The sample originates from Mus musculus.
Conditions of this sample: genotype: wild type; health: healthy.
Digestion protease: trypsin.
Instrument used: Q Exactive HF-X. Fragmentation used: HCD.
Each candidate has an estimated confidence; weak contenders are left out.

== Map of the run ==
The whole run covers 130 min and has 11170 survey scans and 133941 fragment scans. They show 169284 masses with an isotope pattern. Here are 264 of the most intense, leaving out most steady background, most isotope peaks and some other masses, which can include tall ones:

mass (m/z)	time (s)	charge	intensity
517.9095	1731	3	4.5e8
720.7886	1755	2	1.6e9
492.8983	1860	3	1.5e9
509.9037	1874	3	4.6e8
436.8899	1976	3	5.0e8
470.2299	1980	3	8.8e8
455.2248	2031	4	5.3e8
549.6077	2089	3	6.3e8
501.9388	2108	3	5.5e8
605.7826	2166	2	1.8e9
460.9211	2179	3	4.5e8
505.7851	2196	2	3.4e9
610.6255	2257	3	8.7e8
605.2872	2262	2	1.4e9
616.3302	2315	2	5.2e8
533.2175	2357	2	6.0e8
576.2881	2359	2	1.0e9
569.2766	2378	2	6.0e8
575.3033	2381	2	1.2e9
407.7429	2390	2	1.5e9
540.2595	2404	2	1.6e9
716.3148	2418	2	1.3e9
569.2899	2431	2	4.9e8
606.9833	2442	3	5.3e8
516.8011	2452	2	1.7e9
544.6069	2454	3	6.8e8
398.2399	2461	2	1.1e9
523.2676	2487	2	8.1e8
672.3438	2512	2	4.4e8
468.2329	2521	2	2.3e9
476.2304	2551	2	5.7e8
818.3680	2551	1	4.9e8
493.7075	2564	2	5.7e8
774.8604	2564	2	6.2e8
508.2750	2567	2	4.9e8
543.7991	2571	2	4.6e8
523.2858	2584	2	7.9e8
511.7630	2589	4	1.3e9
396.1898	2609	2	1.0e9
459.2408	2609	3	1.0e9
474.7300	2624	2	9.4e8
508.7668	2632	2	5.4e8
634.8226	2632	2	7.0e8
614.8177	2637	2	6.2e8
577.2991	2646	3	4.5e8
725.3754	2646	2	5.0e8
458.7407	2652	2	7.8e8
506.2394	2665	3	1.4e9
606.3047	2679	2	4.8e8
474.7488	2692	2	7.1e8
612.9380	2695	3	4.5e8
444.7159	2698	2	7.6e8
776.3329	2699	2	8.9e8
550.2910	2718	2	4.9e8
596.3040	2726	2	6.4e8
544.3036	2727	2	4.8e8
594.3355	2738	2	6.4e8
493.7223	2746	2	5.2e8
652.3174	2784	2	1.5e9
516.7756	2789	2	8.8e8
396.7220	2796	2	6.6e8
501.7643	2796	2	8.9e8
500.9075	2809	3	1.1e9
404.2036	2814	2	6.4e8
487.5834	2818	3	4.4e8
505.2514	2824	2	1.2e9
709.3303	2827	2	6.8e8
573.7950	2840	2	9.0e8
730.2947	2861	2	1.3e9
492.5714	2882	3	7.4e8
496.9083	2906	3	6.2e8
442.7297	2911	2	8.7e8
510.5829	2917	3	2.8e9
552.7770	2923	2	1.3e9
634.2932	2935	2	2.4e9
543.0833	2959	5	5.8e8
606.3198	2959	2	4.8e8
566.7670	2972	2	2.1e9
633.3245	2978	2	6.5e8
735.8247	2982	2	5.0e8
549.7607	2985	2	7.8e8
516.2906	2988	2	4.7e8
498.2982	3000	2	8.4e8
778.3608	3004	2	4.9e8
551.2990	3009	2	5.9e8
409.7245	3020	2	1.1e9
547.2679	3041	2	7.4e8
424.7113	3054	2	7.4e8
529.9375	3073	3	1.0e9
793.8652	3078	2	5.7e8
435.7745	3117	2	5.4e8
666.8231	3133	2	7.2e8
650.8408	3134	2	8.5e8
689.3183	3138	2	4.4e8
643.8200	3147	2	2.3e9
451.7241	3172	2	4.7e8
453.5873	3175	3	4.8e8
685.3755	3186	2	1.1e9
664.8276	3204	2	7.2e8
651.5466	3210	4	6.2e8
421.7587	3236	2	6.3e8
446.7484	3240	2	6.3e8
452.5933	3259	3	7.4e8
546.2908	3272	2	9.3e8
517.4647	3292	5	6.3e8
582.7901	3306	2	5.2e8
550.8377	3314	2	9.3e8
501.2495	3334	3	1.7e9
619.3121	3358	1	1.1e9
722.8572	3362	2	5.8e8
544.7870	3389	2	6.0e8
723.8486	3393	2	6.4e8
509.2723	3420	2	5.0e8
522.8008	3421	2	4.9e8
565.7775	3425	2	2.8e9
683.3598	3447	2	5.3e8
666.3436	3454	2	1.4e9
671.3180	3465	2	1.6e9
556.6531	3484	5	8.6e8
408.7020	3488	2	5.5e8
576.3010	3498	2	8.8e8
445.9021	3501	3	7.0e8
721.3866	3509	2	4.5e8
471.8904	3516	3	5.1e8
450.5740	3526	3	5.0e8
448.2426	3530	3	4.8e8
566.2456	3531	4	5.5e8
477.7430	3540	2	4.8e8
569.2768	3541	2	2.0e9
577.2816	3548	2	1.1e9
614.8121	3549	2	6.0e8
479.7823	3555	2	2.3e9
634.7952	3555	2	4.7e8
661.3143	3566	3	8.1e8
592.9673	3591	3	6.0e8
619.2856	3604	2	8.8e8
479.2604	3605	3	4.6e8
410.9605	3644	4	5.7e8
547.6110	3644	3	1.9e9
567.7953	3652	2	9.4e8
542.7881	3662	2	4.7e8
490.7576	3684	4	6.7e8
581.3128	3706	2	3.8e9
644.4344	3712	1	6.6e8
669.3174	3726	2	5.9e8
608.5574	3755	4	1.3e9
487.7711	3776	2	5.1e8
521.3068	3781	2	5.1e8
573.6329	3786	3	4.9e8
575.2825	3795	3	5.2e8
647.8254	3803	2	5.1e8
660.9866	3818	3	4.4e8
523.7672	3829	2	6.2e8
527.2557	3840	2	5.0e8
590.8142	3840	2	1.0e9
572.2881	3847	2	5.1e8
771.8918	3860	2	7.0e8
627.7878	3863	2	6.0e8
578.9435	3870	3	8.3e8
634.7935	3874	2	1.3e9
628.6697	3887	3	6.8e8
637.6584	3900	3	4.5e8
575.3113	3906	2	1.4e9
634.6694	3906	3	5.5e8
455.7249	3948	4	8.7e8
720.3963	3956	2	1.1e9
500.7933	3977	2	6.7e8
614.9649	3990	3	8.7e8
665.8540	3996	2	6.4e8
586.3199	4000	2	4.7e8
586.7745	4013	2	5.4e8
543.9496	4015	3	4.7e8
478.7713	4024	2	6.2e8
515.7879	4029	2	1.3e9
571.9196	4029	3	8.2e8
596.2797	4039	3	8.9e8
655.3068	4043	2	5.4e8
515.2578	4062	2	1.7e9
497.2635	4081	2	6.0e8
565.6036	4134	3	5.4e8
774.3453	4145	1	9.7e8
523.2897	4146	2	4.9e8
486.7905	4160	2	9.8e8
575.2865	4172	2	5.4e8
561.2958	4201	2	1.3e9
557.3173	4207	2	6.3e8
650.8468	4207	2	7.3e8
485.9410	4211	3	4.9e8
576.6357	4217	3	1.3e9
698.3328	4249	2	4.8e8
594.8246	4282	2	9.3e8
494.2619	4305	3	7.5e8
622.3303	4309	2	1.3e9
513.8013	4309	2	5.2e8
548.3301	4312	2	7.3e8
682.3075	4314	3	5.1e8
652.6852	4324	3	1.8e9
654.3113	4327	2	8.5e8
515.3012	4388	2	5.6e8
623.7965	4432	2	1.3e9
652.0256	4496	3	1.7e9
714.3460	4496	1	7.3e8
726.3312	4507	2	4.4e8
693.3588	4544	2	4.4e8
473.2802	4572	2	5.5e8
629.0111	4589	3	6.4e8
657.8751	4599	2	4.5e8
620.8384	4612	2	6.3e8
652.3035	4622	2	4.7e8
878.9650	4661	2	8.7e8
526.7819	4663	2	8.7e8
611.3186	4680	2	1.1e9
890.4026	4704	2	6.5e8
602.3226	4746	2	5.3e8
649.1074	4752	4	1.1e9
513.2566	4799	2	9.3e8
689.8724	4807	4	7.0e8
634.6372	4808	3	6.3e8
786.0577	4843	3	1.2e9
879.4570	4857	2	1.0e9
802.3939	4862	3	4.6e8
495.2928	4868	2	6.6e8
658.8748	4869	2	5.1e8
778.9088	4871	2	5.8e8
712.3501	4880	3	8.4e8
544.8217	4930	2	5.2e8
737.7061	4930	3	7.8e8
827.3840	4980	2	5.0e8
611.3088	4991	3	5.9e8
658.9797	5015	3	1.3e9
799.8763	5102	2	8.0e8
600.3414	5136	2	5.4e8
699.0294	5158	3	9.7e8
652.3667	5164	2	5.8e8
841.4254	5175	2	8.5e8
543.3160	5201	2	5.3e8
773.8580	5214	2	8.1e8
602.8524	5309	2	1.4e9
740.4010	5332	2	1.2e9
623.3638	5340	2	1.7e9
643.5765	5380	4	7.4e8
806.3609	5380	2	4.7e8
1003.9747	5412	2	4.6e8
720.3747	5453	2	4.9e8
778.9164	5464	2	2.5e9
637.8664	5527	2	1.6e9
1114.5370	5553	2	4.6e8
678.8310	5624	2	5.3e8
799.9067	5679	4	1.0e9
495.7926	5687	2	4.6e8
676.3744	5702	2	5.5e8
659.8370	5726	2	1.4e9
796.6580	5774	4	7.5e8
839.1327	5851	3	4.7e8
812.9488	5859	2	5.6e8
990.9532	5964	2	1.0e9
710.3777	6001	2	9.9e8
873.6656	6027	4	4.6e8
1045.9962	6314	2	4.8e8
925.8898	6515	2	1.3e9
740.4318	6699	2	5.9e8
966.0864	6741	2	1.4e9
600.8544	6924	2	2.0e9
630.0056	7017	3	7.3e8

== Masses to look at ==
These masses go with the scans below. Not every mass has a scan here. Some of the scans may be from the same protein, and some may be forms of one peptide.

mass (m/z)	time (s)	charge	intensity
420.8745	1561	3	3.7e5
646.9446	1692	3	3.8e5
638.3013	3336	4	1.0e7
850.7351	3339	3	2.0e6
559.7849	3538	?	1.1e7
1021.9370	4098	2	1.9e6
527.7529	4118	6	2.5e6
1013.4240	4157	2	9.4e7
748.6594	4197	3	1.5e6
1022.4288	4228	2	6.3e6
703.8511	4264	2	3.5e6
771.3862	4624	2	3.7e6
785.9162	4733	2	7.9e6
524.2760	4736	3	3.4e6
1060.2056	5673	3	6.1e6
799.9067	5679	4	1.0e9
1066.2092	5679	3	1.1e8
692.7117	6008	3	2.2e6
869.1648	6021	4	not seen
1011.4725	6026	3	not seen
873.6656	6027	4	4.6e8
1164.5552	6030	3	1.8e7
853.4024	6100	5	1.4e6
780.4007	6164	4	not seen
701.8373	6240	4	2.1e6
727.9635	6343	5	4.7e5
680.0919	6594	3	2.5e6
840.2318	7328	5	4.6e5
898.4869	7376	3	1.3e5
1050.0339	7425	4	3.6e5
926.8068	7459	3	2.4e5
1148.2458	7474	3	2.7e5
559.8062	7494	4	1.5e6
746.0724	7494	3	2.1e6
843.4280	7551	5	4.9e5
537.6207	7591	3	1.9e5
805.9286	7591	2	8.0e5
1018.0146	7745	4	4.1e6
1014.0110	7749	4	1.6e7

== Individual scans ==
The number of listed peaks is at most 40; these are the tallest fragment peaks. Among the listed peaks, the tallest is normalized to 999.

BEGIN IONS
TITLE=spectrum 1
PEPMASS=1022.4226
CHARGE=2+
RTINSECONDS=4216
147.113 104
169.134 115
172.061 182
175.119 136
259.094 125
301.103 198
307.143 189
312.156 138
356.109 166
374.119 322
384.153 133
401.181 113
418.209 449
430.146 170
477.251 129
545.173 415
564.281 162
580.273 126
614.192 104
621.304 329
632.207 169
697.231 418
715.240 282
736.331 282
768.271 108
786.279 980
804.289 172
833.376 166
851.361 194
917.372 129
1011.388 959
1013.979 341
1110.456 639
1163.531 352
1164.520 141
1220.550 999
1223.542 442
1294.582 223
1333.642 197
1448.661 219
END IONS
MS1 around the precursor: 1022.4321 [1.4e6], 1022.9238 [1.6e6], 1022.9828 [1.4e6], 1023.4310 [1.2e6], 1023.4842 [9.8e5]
Sequence: C(+57.02)EEETTALVC(+57.02)DN(+0.98)GSGLC(+57.02)K [99%]
Source protein: Actin, gamma-enteric smooth muscle (Actg2, P63268)
Fragment ions:
147.113  y1
307.143  y2
477.251  y4
564.281  y5
621.304  y6
736.331  y7
851.361  y8
1011.388  y9
1110.456  y10
1223.542  y11
1294.582  y12

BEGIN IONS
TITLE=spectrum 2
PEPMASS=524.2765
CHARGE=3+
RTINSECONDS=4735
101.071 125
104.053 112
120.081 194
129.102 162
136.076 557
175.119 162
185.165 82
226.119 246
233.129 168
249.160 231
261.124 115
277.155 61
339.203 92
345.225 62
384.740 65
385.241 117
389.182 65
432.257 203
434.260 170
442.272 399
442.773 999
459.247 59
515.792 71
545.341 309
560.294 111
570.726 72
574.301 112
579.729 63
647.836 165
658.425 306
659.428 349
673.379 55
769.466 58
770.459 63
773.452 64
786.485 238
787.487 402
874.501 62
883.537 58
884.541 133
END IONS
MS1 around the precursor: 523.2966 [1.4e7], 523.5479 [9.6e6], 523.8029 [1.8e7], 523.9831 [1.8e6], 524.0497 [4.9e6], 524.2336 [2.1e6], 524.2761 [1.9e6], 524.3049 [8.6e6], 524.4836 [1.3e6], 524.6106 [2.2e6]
Sequence: LYFSDATLDKIER [98%]
Source protein: Prolow-density lipoprotein receptor-related protein 1 (Lrp1, Q91ZX7)
Fragment ions:
120.081  Imm-F
136.076  Imm-Y
175.119  y1
249.160  a2
277.155  b2
545.341  y4
574.301  y10++
647.836  y11++
773.452  y6
874.501  y7
Probable second peptide in the scan: YPQLLSGIR [z=2] - b2 261.124, y3 345.225, b3 389.182, y4 432.257, y6 658.425, y7 786.485, y8 883.537

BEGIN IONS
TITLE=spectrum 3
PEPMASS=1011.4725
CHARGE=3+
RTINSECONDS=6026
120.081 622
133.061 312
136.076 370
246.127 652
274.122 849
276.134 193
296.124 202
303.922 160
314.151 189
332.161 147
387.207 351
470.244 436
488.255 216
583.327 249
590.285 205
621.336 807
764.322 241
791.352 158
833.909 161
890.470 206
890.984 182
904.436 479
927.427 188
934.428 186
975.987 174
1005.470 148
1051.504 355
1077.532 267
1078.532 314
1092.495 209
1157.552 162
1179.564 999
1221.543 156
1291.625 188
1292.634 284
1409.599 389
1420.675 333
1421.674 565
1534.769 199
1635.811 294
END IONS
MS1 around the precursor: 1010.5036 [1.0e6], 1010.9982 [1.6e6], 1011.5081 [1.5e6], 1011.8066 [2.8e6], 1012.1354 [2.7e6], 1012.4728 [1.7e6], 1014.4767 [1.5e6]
Sequence: FRC(+57.02)PETLFQPSFIGMESAGIHETTYN [90%]
Source protein: Actin, gamma-enteric smooth muscle (Actg2, P63268) (or a close relative)
Fragment ions:
120.081  Imm-F
133.061  y1
136.076  Imm-Y
276.134  int FQ
296.124  y2
314.151  int PSF-H2O
332.161  int PSF
590.285  b9++
764.322  y6
791.352  b6
904.436  b7
927.427  y17++
934.428  y8
1005.470  y9
1051.504  b8
1092.495  y10
1179.564  b9
1221.543  y11
1409.599  y13

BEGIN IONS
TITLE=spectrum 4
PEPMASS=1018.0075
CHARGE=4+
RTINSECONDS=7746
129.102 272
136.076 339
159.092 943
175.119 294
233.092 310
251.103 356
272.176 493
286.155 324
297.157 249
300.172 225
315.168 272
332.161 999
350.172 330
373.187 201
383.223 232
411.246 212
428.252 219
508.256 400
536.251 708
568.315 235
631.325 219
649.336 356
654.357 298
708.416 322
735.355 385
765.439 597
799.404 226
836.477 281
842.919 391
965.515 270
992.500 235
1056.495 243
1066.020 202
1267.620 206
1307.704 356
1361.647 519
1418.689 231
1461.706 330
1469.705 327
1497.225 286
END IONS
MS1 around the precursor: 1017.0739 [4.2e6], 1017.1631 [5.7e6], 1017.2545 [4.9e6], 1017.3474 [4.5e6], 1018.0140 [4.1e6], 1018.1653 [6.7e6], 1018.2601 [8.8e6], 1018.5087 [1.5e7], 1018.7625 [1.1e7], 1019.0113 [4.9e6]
Sequence: YSVWIGGSILASLSTFQQM(+15.99)WISKPEYDEAGPSIVHR [99%]
Source protein: Actin, gamma-enteric smooth muscle (Actg2, P63268)
Fragment ions:
136.076  Imm-Y
159.092  Imm-W
175.119  y1
233.092  b2-H2O
251.103  b2
272.176  int WI-CO
286.155  int VW
300.172  int WI
315.168  int IGGS
332.161  b3-H2O
350.172  b3
373.187  int SVW
383.223  y7++
411.246  y3
508.256  a4
536.251  b4
631.325  b5-H2O
649.336  b5
708.416  y6
735.355  y13++
765.439  y7
799.404  y14++
836.477  y8
842.919  y15++
965.515  y9
992.500  y17++
1066.020  y18++
1267.620  y21++
1361.647  y23++
1461.706  y25++
1469.705  y13
1497.225  y26++

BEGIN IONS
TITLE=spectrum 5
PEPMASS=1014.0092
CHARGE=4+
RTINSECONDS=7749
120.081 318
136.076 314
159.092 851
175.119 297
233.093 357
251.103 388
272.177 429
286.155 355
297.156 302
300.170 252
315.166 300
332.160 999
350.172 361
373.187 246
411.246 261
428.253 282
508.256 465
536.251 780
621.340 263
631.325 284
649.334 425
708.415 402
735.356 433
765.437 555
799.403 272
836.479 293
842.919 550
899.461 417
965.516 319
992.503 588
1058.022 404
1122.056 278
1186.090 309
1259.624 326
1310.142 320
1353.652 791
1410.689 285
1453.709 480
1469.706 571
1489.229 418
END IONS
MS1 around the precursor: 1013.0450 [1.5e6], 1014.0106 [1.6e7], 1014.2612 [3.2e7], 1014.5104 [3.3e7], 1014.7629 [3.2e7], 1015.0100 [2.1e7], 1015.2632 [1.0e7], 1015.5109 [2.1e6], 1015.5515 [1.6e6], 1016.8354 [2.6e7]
Relative to scan 4, this peptide measures about 15.99 Da lighter. Shared peaks include scan 4's y7, y8, y9, y13, y13++, y14++, y15++ and y17++. Moved by the same mass, divided by the ion's charge: scan 4's y18++ to 1058.022, y21++ to 1259.624, y23++ to 1353.652, y25++ to 1453.709, y26++ to 1489.229.
Sequence: YSVWIGGSILASLSTFQQMWISKPEYDEAGPSIVHR [99%]
Source protein: Actin, gamma-enteric smooth muscle (Actg2, P63268)
Fragment ions:
120.081  Imm-F
136.076  Imm-Y
159.092  Imm-W
175.119  y1
233.093  b2-H2O
251.103  b2
272.177  int WI-CO
286.155  int VW
300.170  int WI
315.166  int IGGS
332.160  b3-H2O
350.172  b3
373.187  int SVW
411.246  y3
508.256  a4
536.251  b4
621.340  a5
631.325  b5-H2O
649.334  b5
708.415  y6
735.356  y13++
765.437  y7
799.403  y14++
836.479  y8
842.919  y15++
899.461  y16++
965.516  y9
992.503  y17++
1058.022  y18++
1122.056  y19++
1186.090  y20++
1259.624  y21++
1310.142  y22++
1353.652  y23++
1453.709  y25++
1469.706  y13
1489.229  y26++

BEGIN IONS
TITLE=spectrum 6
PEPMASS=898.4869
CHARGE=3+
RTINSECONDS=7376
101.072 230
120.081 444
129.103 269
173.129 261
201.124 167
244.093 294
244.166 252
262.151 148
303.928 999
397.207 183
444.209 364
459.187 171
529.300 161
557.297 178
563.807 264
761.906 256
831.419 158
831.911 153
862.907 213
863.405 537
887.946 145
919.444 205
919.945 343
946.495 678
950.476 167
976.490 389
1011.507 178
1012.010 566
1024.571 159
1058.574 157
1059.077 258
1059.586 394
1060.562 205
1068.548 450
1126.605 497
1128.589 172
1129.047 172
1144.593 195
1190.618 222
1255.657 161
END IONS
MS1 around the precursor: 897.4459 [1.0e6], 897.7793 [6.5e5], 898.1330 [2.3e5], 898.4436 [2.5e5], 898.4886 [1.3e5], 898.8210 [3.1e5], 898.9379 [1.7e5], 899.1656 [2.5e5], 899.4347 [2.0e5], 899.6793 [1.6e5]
Sequence: GIKNQLLEQFPGIEPWLNQIMPK [60%]
Source protein: Malignant T-cell-amplified sequence 1 (Mcts1, Q9DB27), if the peptide is right
Fragment ions:
101.072  Imm-Q
120.081  Imm-F
129.103  y1-H2O
244.166  y2
262.151  b5-H2O++
397.207  int PGIE
563.807  y9++
761.906  y13++
1012.010  y17-NH3++
1024.571  b9
1068.548  y18-NH3++
1126.605  y9
1255.657  y10

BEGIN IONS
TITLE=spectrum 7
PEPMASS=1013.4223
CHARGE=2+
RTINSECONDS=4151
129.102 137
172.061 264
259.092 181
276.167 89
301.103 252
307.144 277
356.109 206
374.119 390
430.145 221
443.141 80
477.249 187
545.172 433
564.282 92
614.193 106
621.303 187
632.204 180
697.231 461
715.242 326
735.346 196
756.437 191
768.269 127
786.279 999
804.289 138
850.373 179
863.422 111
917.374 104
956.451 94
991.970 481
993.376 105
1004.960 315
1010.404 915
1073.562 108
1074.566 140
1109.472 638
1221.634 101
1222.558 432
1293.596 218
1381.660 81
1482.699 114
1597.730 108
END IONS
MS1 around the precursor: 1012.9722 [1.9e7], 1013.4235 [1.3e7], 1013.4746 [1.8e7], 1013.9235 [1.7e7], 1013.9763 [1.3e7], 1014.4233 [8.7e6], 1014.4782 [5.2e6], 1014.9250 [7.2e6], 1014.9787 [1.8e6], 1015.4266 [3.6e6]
Sequence: none found

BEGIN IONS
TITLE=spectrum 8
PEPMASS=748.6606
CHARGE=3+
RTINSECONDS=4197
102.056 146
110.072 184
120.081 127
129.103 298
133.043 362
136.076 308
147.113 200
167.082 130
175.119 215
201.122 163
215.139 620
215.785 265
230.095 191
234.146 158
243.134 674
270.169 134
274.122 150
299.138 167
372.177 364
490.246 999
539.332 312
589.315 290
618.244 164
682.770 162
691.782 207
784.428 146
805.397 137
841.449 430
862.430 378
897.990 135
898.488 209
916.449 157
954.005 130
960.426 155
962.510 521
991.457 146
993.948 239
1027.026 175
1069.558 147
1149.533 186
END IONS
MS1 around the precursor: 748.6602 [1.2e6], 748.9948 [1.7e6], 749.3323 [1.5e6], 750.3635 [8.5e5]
Sequence: C(+57.02)PPNEHSC(+57.02)LGTELC(+57.02)VPMSR [90%]
Source protein: Prolow-density lipoprotein receptor-related protein 1 (Lrp1, Q91ZX7)
Fragment ions:
102.056  Imm-E
110.072  Imm-H
133.043  a1
175.119  y1
230.095  a2
490.246  y4
589.315  y5
682.770  b12-H2O++
691.782  b12++
862.430  y7
993.948  y17++
1149.533  y10

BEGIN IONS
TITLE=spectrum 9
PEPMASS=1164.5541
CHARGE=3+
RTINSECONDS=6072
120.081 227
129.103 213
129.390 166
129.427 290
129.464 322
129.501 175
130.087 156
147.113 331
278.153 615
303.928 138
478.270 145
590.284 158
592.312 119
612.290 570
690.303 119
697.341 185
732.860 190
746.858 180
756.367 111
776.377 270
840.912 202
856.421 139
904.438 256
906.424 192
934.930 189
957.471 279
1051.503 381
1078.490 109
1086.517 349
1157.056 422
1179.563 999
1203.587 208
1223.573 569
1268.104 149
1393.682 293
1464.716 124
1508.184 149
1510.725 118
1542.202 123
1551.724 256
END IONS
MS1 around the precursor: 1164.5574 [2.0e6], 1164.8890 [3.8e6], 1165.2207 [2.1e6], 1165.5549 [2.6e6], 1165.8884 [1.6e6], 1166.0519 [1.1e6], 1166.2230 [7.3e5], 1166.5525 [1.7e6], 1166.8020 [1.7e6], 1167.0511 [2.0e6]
Compared with scan 3, this peptide measures about 459.24 Da heavier. Shared peaks include that scan's b7, b8, b9 and b9++. Shifted by that mass, divided by the ion's charge: scan 3's y1 to 592.312 (y5 here), y6 to 1223.573 (y10 here), y8 to 1393.682 (y12 here), y9 to 1464.716 (y13 here), y17++ to 1157.056 (y21++ here).
Sequence: FRC(+57.02)PETLFQPSFIGMESAGIHETTYNSIMK [99%]
Source protein: Actin, gamma-enteric smooth muscle (Actg2, P63268) (or a close relative)
Fragment ions:
120.081  Imm-F
129.103  y1-H2O
130.087  y1-NH3
147.113  y1
278.153  y2
478.270  y4
590.284  b9++
592.312  y5
612.290  y10++
690.303  b5
697.341  y12++
732.860  y13++
746.858  b12-H2O++
776.377  y14++
840.912  b14++
856.421  y7
904.438  b7
906.424  b15++
934.930  y17++
957.471  y8
1051.503  b8
1078.490  b19++
1086.517  y9
1157.056  y21++
1179.563  b9
1223.573  y10
1268.104  b22++
1393.682  y12
1464.716  y13
1510.725  b12
1542.202  b27-H2O++

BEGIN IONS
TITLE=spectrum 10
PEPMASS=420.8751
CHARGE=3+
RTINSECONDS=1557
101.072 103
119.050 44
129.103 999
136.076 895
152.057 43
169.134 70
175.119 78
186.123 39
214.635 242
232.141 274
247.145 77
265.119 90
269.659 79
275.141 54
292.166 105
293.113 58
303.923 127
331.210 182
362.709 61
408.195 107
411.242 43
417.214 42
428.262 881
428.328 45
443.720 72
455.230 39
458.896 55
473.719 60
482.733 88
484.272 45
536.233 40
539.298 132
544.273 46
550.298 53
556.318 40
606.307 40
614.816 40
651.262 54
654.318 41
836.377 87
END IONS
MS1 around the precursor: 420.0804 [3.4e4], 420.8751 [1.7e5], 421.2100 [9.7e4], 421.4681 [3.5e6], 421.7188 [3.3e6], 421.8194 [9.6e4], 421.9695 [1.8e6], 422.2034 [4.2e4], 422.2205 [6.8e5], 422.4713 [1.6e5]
Sequence: C(+57.02)KNNRC(+57.02)VPGR [45%]; else C(+57.02)KNNRC(+57.02)PVGR [25%]
Source protein: Prolow-density lipoprotein receptor-related protein 1 (Lrp1, Q91ZX7), if the peptide is right
Fragment ions for the first candidate:
175.119  y1
214.635  y4++
232.141  y2
411.242  y4-NH3
428.262  y4

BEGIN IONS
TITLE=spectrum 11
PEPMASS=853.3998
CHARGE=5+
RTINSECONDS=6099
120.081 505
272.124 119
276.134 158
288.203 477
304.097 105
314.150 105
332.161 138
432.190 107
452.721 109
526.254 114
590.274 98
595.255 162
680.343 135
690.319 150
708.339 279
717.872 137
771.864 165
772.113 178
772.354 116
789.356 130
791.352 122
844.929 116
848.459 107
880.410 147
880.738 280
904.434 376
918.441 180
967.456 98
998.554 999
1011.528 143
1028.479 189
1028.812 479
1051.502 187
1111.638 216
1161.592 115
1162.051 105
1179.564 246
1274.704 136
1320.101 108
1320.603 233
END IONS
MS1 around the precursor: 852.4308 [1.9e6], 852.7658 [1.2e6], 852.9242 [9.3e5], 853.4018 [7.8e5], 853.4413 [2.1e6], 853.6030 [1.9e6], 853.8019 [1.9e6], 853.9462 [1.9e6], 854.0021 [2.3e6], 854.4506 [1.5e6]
Sequence: no peptide assigned

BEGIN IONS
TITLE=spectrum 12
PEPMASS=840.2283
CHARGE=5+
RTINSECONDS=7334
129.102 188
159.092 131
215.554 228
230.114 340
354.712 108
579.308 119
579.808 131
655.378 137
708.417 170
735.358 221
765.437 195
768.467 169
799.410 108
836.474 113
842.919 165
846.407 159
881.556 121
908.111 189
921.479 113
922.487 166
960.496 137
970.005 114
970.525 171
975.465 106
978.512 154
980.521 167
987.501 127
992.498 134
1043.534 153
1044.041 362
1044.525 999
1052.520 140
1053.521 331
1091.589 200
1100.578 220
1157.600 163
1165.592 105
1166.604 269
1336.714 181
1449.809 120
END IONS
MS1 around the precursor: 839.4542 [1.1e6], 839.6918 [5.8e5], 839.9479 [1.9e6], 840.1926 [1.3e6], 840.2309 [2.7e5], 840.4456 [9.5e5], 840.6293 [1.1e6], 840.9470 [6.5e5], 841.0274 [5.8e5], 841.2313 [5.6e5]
Against scan 4, the neutral mass is about 128.10 Da heavier. Recurring here: scan 4's y6, y7, y8, y13++, y14++, y15++ and y17++.
Sequence: KYSVWIGGSILASLSTFQQM(+15.99)WISKPEYDEAGPSIVHR [90%]
Source protein: Actin, gamma-enteric smooth muscle (Actg2, P63268)
Fragment ions:
159.092  Imm-W
354.712  y6++
708.417  y6
735.358  y13++
765.437  y7
799.410  y14++
836.474  y8
842.919  y15++
908.111  y23+++
960.496  b9-H2O
978.512  b9
992.498  y17++
1091.589  b10
Probable second peptide in the scan: VADKIQLINNMLDKVNEM(+15.99)IIGGGM(+15.99)AFTFLK [z=4] - b6 655.378, b7 768.467, y9 987.501, y10 1044.525, y11 1157.600

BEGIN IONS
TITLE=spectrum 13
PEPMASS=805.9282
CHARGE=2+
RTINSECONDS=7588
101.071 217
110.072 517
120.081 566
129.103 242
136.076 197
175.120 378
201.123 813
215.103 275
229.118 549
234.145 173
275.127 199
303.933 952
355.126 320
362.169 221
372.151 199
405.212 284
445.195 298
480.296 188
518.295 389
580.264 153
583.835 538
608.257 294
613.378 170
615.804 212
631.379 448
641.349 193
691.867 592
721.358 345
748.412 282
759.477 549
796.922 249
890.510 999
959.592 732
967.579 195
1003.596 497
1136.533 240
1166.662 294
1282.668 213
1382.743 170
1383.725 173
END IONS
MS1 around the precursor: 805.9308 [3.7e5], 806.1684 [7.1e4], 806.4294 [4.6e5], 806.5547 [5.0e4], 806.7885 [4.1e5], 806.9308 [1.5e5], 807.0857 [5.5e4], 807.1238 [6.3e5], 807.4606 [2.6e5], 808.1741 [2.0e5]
Sequence: DLTDYLMKILTER [99%]
Source protein: Actin, gamma-enteric smooth muscle (Actg2, P63268) (or a close relative)
Fragment ions:
136.076  Imm-Y
175.120  y1
201.123  a2
229.118  b2
405.212  y3
445.195  b4
518.295  y4
580.264  a5
583.835  y9++
608.257  b5
613.378  y5-H2O
631.379  y5
641.349  y10++
691.867  y11++
748.412  y12++
759.477  y6
796.922  p-H2O++
890.510  y7
1003.596  y8
1166.662  y9
1382.743  y11

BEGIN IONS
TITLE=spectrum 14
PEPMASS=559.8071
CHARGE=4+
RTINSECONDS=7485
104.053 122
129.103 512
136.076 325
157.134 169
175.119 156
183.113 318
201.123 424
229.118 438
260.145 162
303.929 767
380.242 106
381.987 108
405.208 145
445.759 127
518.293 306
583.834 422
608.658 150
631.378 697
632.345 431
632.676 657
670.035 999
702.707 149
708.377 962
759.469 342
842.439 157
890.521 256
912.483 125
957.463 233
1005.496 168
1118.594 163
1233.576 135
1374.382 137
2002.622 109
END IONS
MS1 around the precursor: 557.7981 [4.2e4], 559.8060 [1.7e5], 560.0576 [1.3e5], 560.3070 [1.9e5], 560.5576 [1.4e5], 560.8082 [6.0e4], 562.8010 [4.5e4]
Against scan 13, this peptide measures about 625.36 Da heavier. Recurring here: scan 13's y1, y3, y4, y5, y6, y7 and y9++.
Sequence: LDLAGRDLTDYLMKILTER [99%]
Source protein: Actin, gamma-enteric smooth muscle (Actg2, P63268) (or a close relative)
Fragment ions:
104.053  Imm-M
136.076  Imm-Y
175.119  y1
201.123  a2
229.118  b2
260.145  int MK
380.242  y6++
405.208  y3
445.759  y7++
518.293  y4
583.834  y9++
608.658  y15+++
631.378  y5
632.345  y16+++
632.676  y16+++ iso1
670.035  y17+++
708.377  y18+++
759.469  y6
890.521  y7
912.483  y15++

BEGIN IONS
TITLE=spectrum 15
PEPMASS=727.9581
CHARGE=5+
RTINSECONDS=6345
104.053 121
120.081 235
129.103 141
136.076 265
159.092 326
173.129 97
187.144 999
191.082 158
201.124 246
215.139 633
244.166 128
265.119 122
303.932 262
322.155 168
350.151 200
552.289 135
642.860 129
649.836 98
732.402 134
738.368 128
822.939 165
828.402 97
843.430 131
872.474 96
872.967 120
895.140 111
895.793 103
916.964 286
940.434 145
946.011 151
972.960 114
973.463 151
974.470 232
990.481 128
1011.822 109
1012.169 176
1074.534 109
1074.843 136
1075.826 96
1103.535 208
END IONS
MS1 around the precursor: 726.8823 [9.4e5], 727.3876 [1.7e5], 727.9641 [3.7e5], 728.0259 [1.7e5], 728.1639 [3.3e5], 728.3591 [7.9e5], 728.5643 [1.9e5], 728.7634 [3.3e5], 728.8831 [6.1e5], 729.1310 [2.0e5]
Sequence: TLISGMIDEPHAIVVDPLRGTMYWSDWGNHPK [90%]
Source protein: Prolow-density lipoprotein receptor-related protein 1 (Lrp1, Q91ZX7)
Fragment ions:
104.053  Imm-M
129.103  y1-H2O
136.076  Imm-Y
159.092  Imm-W
173.129  int IS-CO
187.144  a2
201.124  int IS
215.139  b2
244.166  y2
322.155  int YW-CO
350.151  int YW
552.289  y5
738.368  y6
940.434  y8
972.960  y16++
973.463  y16++ iso1
1011.822  y26+++
1074.534  y28+++
1103.535  y29+++

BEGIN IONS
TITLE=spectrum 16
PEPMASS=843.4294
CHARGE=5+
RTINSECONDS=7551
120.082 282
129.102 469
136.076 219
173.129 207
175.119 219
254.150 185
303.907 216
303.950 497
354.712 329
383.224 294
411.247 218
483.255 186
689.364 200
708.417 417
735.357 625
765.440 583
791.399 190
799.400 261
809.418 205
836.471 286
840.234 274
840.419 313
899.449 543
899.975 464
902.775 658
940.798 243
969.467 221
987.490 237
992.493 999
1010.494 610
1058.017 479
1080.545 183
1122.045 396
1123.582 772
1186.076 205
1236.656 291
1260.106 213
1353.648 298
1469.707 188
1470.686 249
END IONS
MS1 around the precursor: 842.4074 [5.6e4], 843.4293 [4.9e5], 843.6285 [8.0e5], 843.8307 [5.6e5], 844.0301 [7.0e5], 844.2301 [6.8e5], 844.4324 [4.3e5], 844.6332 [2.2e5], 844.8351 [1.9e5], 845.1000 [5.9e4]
Compared with scan 12, this peptide measures about 16.01 Da heavier. The peaks in common include that scan's y6, y6++, y7, y8, y13++, y14++ and y17++.
Sequence: KYSVW(+31.99)IGGSILASLSTFQQMWISKPEYDEAGPSIVHR [80%]
Source protein: Actin, gamma-enteric smooth muscle (Actg2, P63268), if the peptide is right
Fragment ions:
120.082  Imm-F
136.076  Imm-Y
175.119  y1
254.150  y4-NH3++
354.712  y6++
383.224  y7++
411.247  y3
483.255  y9++
689.364  b13-NH3++
708.417  y6
735.357  y13++
765.440  y7
791.399  b6-H2O
799.400  y14++
809.418  b6
836.471  y8
899.449  y16++
902.775  y23+++
969.467  y25+++
992.493  y17++
1010.494  b9
1058.017  y18++
1080.545  y10
1122.045  y19++
1123.582  b10
1186.076  y20++
1236.656  b11
1353.648  y23++
1469.707  y13

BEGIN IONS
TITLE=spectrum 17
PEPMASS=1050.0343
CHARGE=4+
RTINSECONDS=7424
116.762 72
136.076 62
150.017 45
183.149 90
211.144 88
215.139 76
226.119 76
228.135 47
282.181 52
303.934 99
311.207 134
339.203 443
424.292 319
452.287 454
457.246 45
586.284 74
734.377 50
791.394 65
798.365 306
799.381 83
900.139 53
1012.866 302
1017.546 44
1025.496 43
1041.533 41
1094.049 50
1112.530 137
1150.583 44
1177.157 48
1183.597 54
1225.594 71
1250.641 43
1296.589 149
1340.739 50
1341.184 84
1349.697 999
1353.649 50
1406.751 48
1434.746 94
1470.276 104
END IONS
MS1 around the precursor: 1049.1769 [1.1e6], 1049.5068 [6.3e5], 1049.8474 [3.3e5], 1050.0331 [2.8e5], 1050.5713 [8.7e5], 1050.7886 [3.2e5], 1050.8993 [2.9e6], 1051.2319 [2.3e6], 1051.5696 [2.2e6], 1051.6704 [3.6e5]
Sequence: YSVWIGGSILASLSTFQQM(+15.99)WISKPEYDEAGPSIVHRK [60%]
Source protein: Actin, gamma-enteric smooth muscle (Actg2, P63268), if the peptide is right
Fragment ions:
136.076  Imm-Y
1183.597  y32+++
1434.746  b14
Probable second peptide in the scan: LPAGLPTSLLTLYLDNNKISNIPDEYFK [z=3] - b2 211.144, b3 282.181, b4 339.203, b5 452.287, y3 457.246, y4 586.284, y6 798.365, y8 1025.496, y9 1112.530

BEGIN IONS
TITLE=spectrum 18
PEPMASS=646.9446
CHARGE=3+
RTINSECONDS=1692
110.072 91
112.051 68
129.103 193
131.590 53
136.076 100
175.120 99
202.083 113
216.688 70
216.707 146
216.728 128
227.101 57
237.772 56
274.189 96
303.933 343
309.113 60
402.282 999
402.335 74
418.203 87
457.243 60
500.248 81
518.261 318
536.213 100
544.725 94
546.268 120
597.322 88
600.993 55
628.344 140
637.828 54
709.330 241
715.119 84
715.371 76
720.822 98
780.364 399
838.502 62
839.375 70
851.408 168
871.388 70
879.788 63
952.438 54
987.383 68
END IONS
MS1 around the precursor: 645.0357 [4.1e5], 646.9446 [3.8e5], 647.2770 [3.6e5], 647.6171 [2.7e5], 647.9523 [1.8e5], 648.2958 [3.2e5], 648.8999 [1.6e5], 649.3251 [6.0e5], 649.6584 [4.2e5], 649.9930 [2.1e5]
Sequence: KNN(+0.98)GGNGDDNTAAYQNER [35%]; else KNNGGN(+0.98)GDDNTAAYQNER [35%]; else KN(+0.98)NGGNGDDNTAAYQNER [10%]; else KNNGGNGDDN(+0.98)TAAYQNER [5%]
Source protein: H-2 class I histocompatibility antigen, TLA(B) alpha chain (H2-T3, P14432)
Fragment ions for the first candidate:
136.076  Imm-Y
175.120  y1
418.203  y3
536.213  b11-NH3++
544.725  b11++
546.268  y4
709.330  y5
780.364  y6
851.408  y7
952.438  y8
987.383  b10

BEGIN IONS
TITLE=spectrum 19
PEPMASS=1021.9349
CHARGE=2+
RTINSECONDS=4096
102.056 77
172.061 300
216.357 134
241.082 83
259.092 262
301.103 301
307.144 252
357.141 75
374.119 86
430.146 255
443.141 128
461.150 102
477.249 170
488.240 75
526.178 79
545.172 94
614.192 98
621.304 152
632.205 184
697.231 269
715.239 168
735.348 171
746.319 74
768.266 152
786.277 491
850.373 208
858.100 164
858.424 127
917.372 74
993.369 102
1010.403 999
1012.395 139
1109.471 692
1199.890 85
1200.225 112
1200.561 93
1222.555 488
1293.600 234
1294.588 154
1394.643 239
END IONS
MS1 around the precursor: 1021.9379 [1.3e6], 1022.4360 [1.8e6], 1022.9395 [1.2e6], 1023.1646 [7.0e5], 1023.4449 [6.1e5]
Against scan 1, the neutral mass is about 0.98 Da lighter. Recurring here: scan 1's y2, y4 and y6. Moved by the same mass: scan 1's y7 to 735.348, y8 to 850.373, y9 to 1010.403, y10 to 1109.471, y11 to 1222.555.
Sequence: C(+57.02)EEETTALVC(+57.02)DNGSGLC(+57.02)K [90%]
Source protein: Actin, gamma-enteric smooth muscle (Actg2, P63268)
Fragment ions:
102.056  Imm-E
241.082  int EE-H2O
259.092  int EE
307.144  y2
477.249  y4
621.304  y6
735.348  y7
850.373  y8
993.369  y9-NH3
1010.403  y9
1109.471  y10
1222.555  y11
1293.600  y12
1394.643  y13

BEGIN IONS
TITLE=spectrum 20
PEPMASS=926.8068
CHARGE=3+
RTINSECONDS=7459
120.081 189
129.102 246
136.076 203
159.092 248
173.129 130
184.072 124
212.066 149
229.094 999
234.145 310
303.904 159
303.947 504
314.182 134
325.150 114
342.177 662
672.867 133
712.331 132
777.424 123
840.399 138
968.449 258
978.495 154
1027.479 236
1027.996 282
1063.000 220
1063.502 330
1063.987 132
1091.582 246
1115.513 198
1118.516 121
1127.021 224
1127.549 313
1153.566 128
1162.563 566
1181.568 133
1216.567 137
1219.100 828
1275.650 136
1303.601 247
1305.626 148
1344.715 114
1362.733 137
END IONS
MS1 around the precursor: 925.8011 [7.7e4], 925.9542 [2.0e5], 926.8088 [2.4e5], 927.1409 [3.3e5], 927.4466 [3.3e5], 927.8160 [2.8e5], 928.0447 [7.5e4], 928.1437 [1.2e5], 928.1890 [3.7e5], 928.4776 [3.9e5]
Sequence: KYSVWIGGSILASLSTFQQM(+15.99)W(+31.99)ISK [40%]
Source protein: Actin, gamma-enteric smooth muscle (Actg2, P63268) (or a close relative), if the peptide is right
Fragment ions:
120.081  Imm-F
129.102  y1-H2O
136.076  Imm-Y
159.092  Imm-W
234.145  y2
672.867  b13-H2O++
712.331  y5
777.424  b6
840.399  y6
968.449  y7
978.495  b9
1091.582  b10
1115.513  y8
1216.567  y9
1303.601  y10
1344.715  b13-H2O
1362.733  b13

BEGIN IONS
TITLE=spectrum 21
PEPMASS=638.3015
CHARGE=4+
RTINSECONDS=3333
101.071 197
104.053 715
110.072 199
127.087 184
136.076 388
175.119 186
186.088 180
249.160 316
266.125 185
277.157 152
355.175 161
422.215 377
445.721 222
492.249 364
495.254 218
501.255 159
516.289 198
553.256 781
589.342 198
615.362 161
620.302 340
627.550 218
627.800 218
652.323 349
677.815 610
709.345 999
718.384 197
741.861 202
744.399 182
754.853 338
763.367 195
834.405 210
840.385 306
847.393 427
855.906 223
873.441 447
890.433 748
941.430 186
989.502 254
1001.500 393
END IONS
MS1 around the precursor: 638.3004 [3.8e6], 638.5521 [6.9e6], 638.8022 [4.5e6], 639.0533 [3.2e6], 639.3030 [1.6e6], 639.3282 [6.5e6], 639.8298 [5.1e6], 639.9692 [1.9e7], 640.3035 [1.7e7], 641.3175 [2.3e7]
Sequence: HQGVMVGMGQK(+43.01)DSYVGDEAQSKR [90%]
Source protein: Actin, gamma-enteric smooth muscle (Actg2, P63268) (or a close relative)
Fragment ions:
101.071  Imm-Q
104.053  Imm-M
110.072  Imm-H
136.076  Imm-Y
175.119  y1
186.088  int QG
266.125  b2
355.175  b7++
422.215  b4
445.721  y8++
495.254  y9++
553.256  b5
589.342  y5
620.302  y11++
652.323  b6
677.815  y12++
709.345  b7
718.384  y6
754.853  y13-NH3++
763.367  y13++
840.385  b8
847.393  y15-NH3++
855.906  y15++
890.433  y8
941.430  y17-NH3++
989.502  y9

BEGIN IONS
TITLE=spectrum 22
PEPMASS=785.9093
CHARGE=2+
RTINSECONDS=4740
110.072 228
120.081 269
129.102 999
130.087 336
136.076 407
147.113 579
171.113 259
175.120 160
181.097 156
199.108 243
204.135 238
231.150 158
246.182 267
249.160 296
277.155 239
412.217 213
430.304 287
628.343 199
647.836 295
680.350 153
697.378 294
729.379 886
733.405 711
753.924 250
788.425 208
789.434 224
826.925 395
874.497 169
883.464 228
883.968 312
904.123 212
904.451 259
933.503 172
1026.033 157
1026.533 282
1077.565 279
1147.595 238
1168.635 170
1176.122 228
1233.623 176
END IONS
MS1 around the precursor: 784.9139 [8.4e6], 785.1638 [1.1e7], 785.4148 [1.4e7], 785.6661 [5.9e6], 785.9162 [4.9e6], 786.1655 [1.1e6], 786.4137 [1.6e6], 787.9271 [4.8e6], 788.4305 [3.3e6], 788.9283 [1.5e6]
Same neutral mass as scan 2, at another charge and at about the same time. Recurring here: scan 2's b2, y1, y7 and y11++.
Sequence: LYFSDATLDKIER [90%]
Source protein: Prolow-density lipoprotein receptor-related protein 1 (Lrp1, Q91ZX7)
Fragment ions:
120.081  Imm-F
136.076  Imm-Y
175.120  y1
249.160  a2
277.155  b2
647.836  y11++
874.497  y7
1147.595  y10

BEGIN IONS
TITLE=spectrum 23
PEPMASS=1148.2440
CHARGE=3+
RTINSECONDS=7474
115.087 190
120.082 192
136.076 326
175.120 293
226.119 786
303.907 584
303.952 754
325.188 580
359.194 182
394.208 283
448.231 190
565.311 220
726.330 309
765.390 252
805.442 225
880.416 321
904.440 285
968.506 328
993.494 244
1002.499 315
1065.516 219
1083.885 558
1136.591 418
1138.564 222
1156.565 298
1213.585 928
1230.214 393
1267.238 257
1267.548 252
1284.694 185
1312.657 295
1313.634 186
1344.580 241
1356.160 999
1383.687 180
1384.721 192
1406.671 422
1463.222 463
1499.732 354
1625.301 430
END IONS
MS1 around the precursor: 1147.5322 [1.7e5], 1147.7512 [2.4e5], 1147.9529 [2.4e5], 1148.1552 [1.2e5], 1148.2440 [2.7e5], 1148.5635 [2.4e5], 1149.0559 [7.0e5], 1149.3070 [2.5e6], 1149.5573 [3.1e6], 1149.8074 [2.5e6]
Sequence: YFYTALSRPAISEPWYIAVGYLDDTQFVR via the M+1 peak [90%]
Source protein: H-2 class I histocompatibility antigen, TLA(B) alpha chain (H2-T3, P14432)
Fragment ions:
120.082  Imm-F
136.076  Imm-Y
175.120  y1
765.390  y6
880.416  y7
993.494  y8
1002.499  b8
1138.564  y9-H2O
1156.565  y9
1213.585  y10
1312.657  y11
1383.687  y12
1499.732  b13
1625.301  b28-H2O++

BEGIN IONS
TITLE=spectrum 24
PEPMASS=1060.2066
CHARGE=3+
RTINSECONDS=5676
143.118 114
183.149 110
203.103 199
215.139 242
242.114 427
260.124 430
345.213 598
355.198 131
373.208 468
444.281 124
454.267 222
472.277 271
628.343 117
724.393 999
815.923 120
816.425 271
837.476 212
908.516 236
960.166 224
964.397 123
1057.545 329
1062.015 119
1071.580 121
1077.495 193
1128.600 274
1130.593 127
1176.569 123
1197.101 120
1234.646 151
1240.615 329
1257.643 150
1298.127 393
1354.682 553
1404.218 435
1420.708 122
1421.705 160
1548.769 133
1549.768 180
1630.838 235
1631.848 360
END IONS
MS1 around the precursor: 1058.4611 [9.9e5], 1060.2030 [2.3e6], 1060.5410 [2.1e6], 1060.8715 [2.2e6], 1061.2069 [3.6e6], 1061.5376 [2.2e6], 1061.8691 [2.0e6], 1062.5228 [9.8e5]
Sequence: TTGIVLDSGDGVT(-18.01)HNVPIYEGYALPHAIMR [10%]; else TTGIVLDSGD(-18.01)GVTHNVPIYEGYALPHAIMR [10%]; else TTGIVLD(-18.01)SGDGVTHNVPIYEGYALPHAIMR [10%]; else TTGIVLDS(-18.01)GDGVTHNVPIYEGYALPHAIMR [5%]
Source protein: Actin, gamma-enteric smooth muscle (Actg2, P63268) (or a close relative), if the peptide is right
Fragment ions for the first candidate:
203.103  b2
242.114  b3-H2O
260.124  b3
345.213  a4
355.198  b4-H2O
373.208  b4
444.281  a5
454.267  b5-H2O
472.277  b5
724.393  y6
815.923  y14++
837.476  y7
908.516  y8
1071.580  y9
1128.600  y10
1240.615  y11-NH3
1257.643  y11
1420.708  y12
1421.705  y12 iso1
1548.769  b16
1549.768  b16 iso1
1630.838  y14
1631.848  y14 iso1

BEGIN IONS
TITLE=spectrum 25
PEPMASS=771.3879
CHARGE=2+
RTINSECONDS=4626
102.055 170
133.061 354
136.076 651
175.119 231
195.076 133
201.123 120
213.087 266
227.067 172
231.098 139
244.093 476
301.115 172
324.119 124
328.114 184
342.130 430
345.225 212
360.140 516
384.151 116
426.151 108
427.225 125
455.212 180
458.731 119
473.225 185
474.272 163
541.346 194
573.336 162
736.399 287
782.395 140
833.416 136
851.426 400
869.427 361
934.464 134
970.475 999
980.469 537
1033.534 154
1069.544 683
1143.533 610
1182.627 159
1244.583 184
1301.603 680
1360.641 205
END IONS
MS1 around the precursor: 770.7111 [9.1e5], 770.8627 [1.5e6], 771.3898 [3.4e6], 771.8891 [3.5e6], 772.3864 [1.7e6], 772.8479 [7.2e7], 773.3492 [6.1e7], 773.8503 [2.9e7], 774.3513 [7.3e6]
Sequence: ETEIVTSNAQFFR [99%]
Source protein: H-2 class I histocompatibility antigen, TLA(B) alpha chain (H2-T3, P14432)
Fragment ions:
102.055  a1
175.119  y1
201.123  int VT
213.087  b2-H2O
231.098  b2
342.130  b3-H2O
360.140  b3
455.212  b4-H2O
473.225  b4
782.395  y6
869.427  y7
970.475  y8
1069.544  y9
1182.627  y10

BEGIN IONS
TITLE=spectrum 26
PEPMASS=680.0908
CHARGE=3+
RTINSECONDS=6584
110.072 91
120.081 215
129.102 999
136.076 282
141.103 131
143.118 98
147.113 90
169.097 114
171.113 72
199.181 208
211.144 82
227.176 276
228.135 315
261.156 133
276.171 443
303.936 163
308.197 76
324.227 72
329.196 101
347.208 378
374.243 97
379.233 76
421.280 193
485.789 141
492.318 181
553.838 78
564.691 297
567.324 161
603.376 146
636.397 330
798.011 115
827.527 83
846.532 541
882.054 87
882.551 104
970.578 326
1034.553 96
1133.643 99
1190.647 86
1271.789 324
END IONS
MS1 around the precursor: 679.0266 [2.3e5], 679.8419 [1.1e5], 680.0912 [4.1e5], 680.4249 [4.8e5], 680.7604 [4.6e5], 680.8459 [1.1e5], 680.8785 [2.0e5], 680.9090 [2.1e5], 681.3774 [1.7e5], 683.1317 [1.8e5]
Sequence: FKAPPILPPHLLQVILNK [90%]
Source protein: 5'-AMP-activated protein kinase subunit beta-1 (Prkab1, Q9R078)
Fragment ions:
110.072  Imm-H
120.081  Imm-F
129.102  y1-H2O
147.113  y1
261.156  y2
276.171  b2
308.197  int PPI
324.227  int PIL
329.196  b3-H2O
347.208  b3
374.243  y3
379.233  int APPI
421.280  int PPIL
564.691  y15+++
636.397  y11++
798.011  y14++
827.527  y7
846.532  y15++
882.054  y16++
882.551  y16++ iso1
1271.789  y11

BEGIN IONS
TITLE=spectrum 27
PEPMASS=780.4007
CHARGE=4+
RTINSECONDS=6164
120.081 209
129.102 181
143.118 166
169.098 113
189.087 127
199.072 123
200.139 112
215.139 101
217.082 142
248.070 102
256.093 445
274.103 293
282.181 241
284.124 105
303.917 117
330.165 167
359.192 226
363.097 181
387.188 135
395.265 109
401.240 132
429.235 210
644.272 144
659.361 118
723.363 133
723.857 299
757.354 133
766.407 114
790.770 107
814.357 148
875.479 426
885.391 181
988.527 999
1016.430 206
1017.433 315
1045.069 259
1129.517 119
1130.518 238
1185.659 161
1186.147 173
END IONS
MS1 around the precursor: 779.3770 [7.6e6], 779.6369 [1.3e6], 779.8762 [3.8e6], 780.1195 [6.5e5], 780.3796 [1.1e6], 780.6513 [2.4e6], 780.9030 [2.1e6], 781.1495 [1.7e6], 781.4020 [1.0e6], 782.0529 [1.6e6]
Sequence: DTGISC(+57.02)DPALLPEPNHVMLNHLYALSIK [90%]
Source protein: 5'-AMP-activated protein kinase subunit beta-1 (Prkab1, Q9R078)
Fragment ions:
129.102  y1-H2O
169.098  int PA
189.087  a2
199.072  b2-H2O
217.082  b2
248.070  int SC(+57.02)
256.093  b3-H2O
274.103  b3
282.181  int PAL
284.124  int DPA
359.192  a4
363.097  int SC(+57.02)D
387.188  b4
395.265  int PALL
659.361  y17+++
790.770  y21+++
875.479  y15++
988.527  y17++
1045.069  y18++
1185.659  y21++

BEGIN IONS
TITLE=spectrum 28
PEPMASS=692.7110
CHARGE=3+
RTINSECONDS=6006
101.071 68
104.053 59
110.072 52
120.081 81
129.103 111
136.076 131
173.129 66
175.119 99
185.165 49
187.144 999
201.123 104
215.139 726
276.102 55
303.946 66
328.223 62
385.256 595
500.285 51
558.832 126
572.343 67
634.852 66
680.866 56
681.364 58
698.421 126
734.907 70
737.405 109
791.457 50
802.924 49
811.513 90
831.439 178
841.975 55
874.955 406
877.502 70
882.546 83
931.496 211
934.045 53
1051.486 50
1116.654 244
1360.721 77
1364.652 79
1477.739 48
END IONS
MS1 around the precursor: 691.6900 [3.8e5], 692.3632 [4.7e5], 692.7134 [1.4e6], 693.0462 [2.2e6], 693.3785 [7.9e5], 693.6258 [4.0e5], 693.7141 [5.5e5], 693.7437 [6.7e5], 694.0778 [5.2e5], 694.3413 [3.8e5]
Sequence: TLISGMIDEPHAIVVDPLR [99%]
Source protein: Prolow-density lipoprotein receptor-related protein 1 (Lrp1, Q91ZX7)
Fragment ions:
104.053  Imm-M
110.072  Imm-H
173.129  int IS-CO
175.119  y1
187.144  a2
201.123  int IS
215.139  b2
276.102  int SGM
328.223  b3
385.256  y3
500.285  y4
558.832  y10++
680.866  y12++
681.364  y12++ iso1
698.421  y6
737.405  y13++
802.924  y14++
811.513  y7
874.955  y16++
882.546  y8
931.496  y17++
1116.654  y10
1360.721  y12

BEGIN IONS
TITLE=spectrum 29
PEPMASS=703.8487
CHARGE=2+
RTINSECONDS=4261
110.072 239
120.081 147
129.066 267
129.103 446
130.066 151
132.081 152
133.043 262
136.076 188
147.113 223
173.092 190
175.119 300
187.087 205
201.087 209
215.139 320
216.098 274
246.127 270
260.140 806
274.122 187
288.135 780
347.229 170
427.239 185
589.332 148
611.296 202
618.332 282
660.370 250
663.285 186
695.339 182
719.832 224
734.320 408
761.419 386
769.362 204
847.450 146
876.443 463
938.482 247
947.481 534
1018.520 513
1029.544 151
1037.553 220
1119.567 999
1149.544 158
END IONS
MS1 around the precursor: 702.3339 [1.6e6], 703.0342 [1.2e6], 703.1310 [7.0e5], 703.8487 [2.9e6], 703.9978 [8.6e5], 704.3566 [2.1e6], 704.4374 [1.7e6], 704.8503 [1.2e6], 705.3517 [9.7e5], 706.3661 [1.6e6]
Sequence: TWTAADTAAEITR [99%]
Source protein: H-2 class I histocompatibility antigen, TLA(B) alpha chain (H2-T3, P14432)
Fragment ions:
173.092  int TA
175.119  y1
201.087  int AE
215.139  int IT
260.140  a2
288.135  b2
589.332  y5
660.370  y6
695.339  p-NH3++
761.419  y7
876.443  y8
947.481  y9
1018.520  y10
1119.567  y11

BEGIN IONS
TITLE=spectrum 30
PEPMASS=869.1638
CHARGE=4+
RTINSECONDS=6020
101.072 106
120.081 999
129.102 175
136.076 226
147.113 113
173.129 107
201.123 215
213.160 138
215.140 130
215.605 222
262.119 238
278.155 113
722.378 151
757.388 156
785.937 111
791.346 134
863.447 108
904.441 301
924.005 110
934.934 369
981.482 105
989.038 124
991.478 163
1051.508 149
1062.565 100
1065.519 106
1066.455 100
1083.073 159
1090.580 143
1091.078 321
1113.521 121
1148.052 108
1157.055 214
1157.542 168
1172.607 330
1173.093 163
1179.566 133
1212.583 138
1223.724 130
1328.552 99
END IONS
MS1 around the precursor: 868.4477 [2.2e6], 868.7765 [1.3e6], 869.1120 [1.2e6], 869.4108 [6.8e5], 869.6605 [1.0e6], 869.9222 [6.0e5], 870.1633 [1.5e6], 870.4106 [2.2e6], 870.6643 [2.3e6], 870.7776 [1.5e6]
Sequence: FRC(+57.02)PETLFQPS(-18.01)FIGMESAGIHETTYNSIMK [35%]
Source protein: Actin, gamma-enteric smooth muscle (Actg2, P63268) (or a close relative), if the peptide is right
Fragment ions:
101.072  Imm-Q
120.081  Imm-F
129.102  y1-H2O
136.076  Imm-Y
147.113  y1
278.155  y2
791.346  b6
904.441  b7
934.934  y17++
991.478  y18++
1051.508  b8
1148.052  y21++
1179.566  b9

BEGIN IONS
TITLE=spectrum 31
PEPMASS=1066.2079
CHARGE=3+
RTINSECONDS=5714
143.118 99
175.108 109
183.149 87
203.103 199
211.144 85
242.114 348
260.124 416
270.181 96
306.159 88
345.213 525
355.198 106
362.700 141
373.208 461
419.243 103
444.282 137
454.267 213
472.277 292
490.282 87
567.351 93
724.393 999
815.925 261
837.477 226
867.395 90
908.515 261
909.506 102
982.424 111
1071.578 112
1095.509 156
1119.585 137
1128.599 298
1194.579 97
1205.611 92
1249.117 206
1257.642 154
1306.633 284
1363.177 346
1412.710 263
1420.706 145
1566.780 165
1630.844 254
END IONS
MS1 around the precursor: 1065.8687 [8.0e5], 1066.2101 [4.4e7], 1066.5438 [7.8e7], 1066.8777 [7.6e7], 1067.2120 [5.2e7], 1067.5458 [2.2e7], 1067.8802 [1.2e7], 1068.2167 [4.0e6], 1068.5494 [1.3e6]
Sequence: TTGIVLDSGDGVTHNVPIYEGYALPHAIMR [99%]
Source protein: Actin, gamma-enteric smooth muscle (Actg2, P63268) (or a close relative)
Fragment ions:
175.108  a2
183.149  int PI-CO
203.103  b2
211.144  int PI
242.114  b3-H2O
260.124  b3
270.181  int GIV
306.159  y2
345.213  a4
355.198  b4-H2O
362.700  y6++
373.208  b4
419.243  y3
444.282  a5
454.267  b5-H2O
472.277  b5
490.282  y4
567.351  b6-H2O
724.393  y6
815.925  y14++
837.477  y7
908.515  y8
1071.578  y9
1119.585  y20++
1128.599  y10
1205.611  y22++
1249.117  y23++
1257.642  y11
1306.633  y24++
1363.177  y25++
1412.710  y26++
1420.706  y12
1566.780  b16
1630.844  y14

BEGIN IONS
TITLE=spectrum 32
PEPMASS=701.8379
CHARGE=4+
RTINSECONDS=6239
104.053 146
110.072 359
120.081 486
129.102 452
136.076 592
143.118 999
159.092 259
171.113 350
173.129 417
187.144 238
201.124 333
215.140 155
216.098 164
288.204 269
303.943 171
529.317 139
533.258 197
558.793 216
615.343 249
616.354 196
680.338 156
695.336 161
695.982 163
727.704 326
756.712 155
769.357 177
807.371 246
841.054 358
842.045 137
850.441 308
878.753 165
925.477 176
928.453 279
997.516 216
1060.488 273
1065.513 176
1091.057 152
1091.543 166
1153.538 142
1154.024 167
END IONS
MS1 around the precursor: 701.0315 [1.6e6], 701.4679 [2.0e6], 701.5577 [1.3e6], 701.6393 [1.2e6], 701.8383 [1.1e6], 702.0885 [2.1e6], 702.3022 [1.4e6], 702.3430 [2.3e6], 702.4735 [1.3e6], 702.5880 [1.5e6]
Sequence: GIITNWDDMEKIWHHSFYNELR [90%]
Source protein: Actin, gamma-enteric smooth muscle (Actg2, P63268) (or a close relative)
Fragment ions:
104.053  Imm-M
110.072  Imm-H
120.081  Imm-F
136.076  Imm-Y
143.118  a2
159.092  Imm-W
171.113  b2
187.144  int IT-CO
215.140  int IT
216.098  int TN
288.204  y2
533.258  y8++
769.357  y17+++
807.371  y18+++
841.054  y19+++
878.753  y20+++
928.453  y7
1060.488  y16++
1065.513  y8
1153.538  y17++

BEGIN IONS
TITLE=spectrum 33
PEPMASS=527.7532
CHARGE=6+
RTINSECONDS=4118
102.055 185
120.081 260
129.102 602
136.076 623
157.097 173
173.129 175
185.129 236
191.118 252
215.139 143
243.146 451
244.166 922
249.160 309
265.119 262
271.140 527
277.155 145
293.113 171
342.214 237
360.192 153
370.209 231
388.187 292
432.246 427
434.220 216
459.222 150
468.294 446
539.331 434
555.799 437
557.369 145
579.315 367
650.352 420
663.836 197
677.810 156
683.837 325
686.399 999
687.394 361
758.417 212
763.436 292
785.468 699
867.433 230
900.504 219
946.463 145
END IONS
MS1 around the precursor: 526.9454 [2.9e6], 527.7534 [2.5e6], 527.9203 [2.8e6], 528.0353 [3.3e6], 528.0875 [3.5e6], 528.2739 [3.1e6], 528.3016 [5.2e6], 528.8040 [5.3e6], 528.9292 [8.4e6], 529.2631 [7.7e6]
Sequence: LYKYDYNSGEELESYKGHFGPIHC(+57.02)VR [60%]
Source protein: Serine-threonine kinase receptor-associated protein (Strap, Q9Z1Z2), if the peptide is right
Fragment ions:
102.055  Imm-E
120.081  Imm-F
136.076  Imm-Y
249.160  a2
277.155  b2
434.220  y3
Probable second peptide in the scan: EYLAFPTSK [z=2] - b2 293.113, y4 432.246, y5 579.315, y6 650.352, y7 763.436

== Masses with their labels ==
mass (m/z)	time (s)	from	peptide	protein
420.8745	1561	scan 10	C(+57.02)KNNRC(+57.02)VPGR (only a guess)	Lrp1, if the peptide is right
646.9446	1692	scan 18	KNN(+0.98)GGNGDDNTAAYQNER (uncertain)	H2-T3
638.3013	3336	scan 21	HQGVMVGMGQK(+43.01)DSYVGDEAQSKR	Actg2 (or a close relative)
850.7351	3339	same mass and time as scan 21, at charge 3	HQGVMVGMGQK(+43.01)DSYVGDEAQSKR	Actg2 (or a close relative)
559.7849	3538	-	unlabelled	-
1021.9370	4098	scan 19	C(+57.02)EEETTALVC(+57.02)DNGSGLC(+57.02)K	Actg2
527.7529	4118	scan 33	LYKYDYNSGEELESYKGHFGPIHC(+57.02)VR (uncertain)	Strap, if the peptide is right
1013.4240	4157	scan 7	unlabelled	-
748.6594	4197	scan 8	C(+57.02)PPNEHSC(+57.02)LGTELC(+57.02)VPMSR	Lrp1
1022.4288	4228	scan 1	C(+57.02)EEETTALVC(+57.02)DN(+0.98)GSGLC(+57.02)K	Actg2
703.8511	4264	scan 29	TWTAADTAAEITR	H2-T3
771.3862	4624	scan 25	ETEIVTSNAQFFR	H2-T3
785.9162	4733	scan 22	LYFSDATLDKIER	Lrp1
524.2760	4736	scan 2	LYFSDATLDKIER	Lrp1
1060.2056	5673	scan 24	TTGIVLDSGDGVT(-18.01)HNVPIYEGYALPHAIMR (only a guess)	Actg2 (or a close relative), if the peptide is right
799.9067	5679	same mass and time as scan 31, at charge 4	TTGIVLDSGDGVTHNVPIYEGYALPHAIMR	Actg2 (or a close relative)
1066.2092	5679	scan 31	TTGIVLDSGDGVTHNVPIYEGYALPHAIMR	Actg2 (or a close relative)
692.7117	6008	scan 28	TLISGMIDEPHAIVVDPLR	Lrp1
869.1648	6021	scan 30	FRC(+57.02)PETLFQPS(-18.01)FIGMESAGIHETTYNSIMK (only a guess)	Actg2 (or a close relative), if the peptide is right
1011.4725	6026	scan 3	FRC(+57.02)PETLFQPSFIGMESAGIHETTYN	Actg2 (or a close relative)
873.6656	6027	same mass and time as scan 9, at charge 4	FRC(+57.02)PETLFQPSFIGMESAGIHETTYNSIMK	Actg2 (or a close relative)
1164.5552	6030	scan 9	FRC(+57.02)PETLFQPSFIGMESAGIHETTYNSIMK	Actg2 (or a close relative)
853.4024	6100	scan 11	unlabelled	-
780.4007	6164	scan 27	DTGISC(+57.02)DPALLPEPNHVMLNHLYALSIK	Prkab1
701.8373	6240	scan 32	GIITNWDDMEKIWHHSFYNELR	Actg2 (or a close relative)
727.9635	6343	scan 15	TLISGMIDEPHAIVVDPLRGTMYWSDWGNHPK	Lrp1
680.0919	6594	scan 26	FKAPPILPPHLLQVILNK	Prkab1
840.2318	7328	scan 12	KYSVWIGGSILASLSTFQQM(+15.99)WISKPEYDEAGPSIVHR	Actg2
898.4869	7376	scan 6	GIKNQLLEQFPGIEPWLNQIMPK (uncertain)	Mcts1, if the peptide is right
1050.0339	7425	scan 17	YSVWIGGSILASLSTFQQM(+15.99)WISKPEYDEAGPSIVHRK (uncertain)	Actg2, if the peptide is right
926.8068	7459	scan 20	KYSVWIGGSILASLSTFQQM(+15.99)W(+31.99)ISK (only a guess)	Actg2 (or a close relative), if the peptide is right
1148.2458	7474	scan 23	YFYTALSRPAISEPWYIAVGYLDDTQFVR via the M+1 peak	H2-T3
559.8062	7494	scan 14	LDLAGRDLTDYLMKILTER	Actg2 (or a close relative)
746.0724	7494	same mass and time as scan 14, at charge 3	LDLAGRDLTDYLMKILTER	Actg2 (or a close relative)
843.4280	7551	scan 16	KYSVW(+31.99)IGGSILASLSTFQQMWISKPEYDEAGPSIVHR (uncertain)	Actg2, if the peptide is right
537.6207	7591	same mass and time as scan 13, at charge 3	DLTDYLMKILTER	Actg2 (or a close relative)
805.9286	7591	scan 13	DLTDYLMKILTER	Actg2 (or a close relative)
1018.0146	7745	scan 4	YSVWIGGSILASLSTFQQM(+15.99)WISKPEYDEAGPSIVHR	Actg2
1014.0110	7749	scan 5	YSVWIGGSILASLSTFQQMWISKPEYDEAGPSIVHR	Actg2

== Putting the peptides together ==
- Scans 1, 3, 4, 5, 9, 12, 13, 14, 19, 21, 31 and 32: 10 peptides of Actin, gamma-enteric smooth muscle (Actg2, P63268). These scans cover residues 2-19, 41-63, 75-96, 149-197, 256-285 and 337-373 of its 376 residues. 7 of the peptides could also come from a close relative. Scans 16, 17, 20, 24 and 30 may belong here too.
- Scans 2, 8, 15, 22 and 28: 4 peptides of Prolow-density lipoprotein receptor-related protein 1 (Lrp1, Q91ZX7). These scans cover residues 73-91, 2392-2404 and 3995-4026 of its 4545 residues. Scan 10 may belong here too.
- Scans 18, 23, 25 and 29: 4 peptides of H-2 class I histocompatibility antigen, TLA(B) alpha chain (H2-T3, P14432). These scans cover residues 33-61, 89-101, 158-170 and 336-353 of its 384 residues.
- Scans 26 and 27: 2 peptides of 5'-AMP-activated protein kinase subunit beta-1 (Prkab1, Q9R078). These scans cover residues 200-245 of its 270 residues.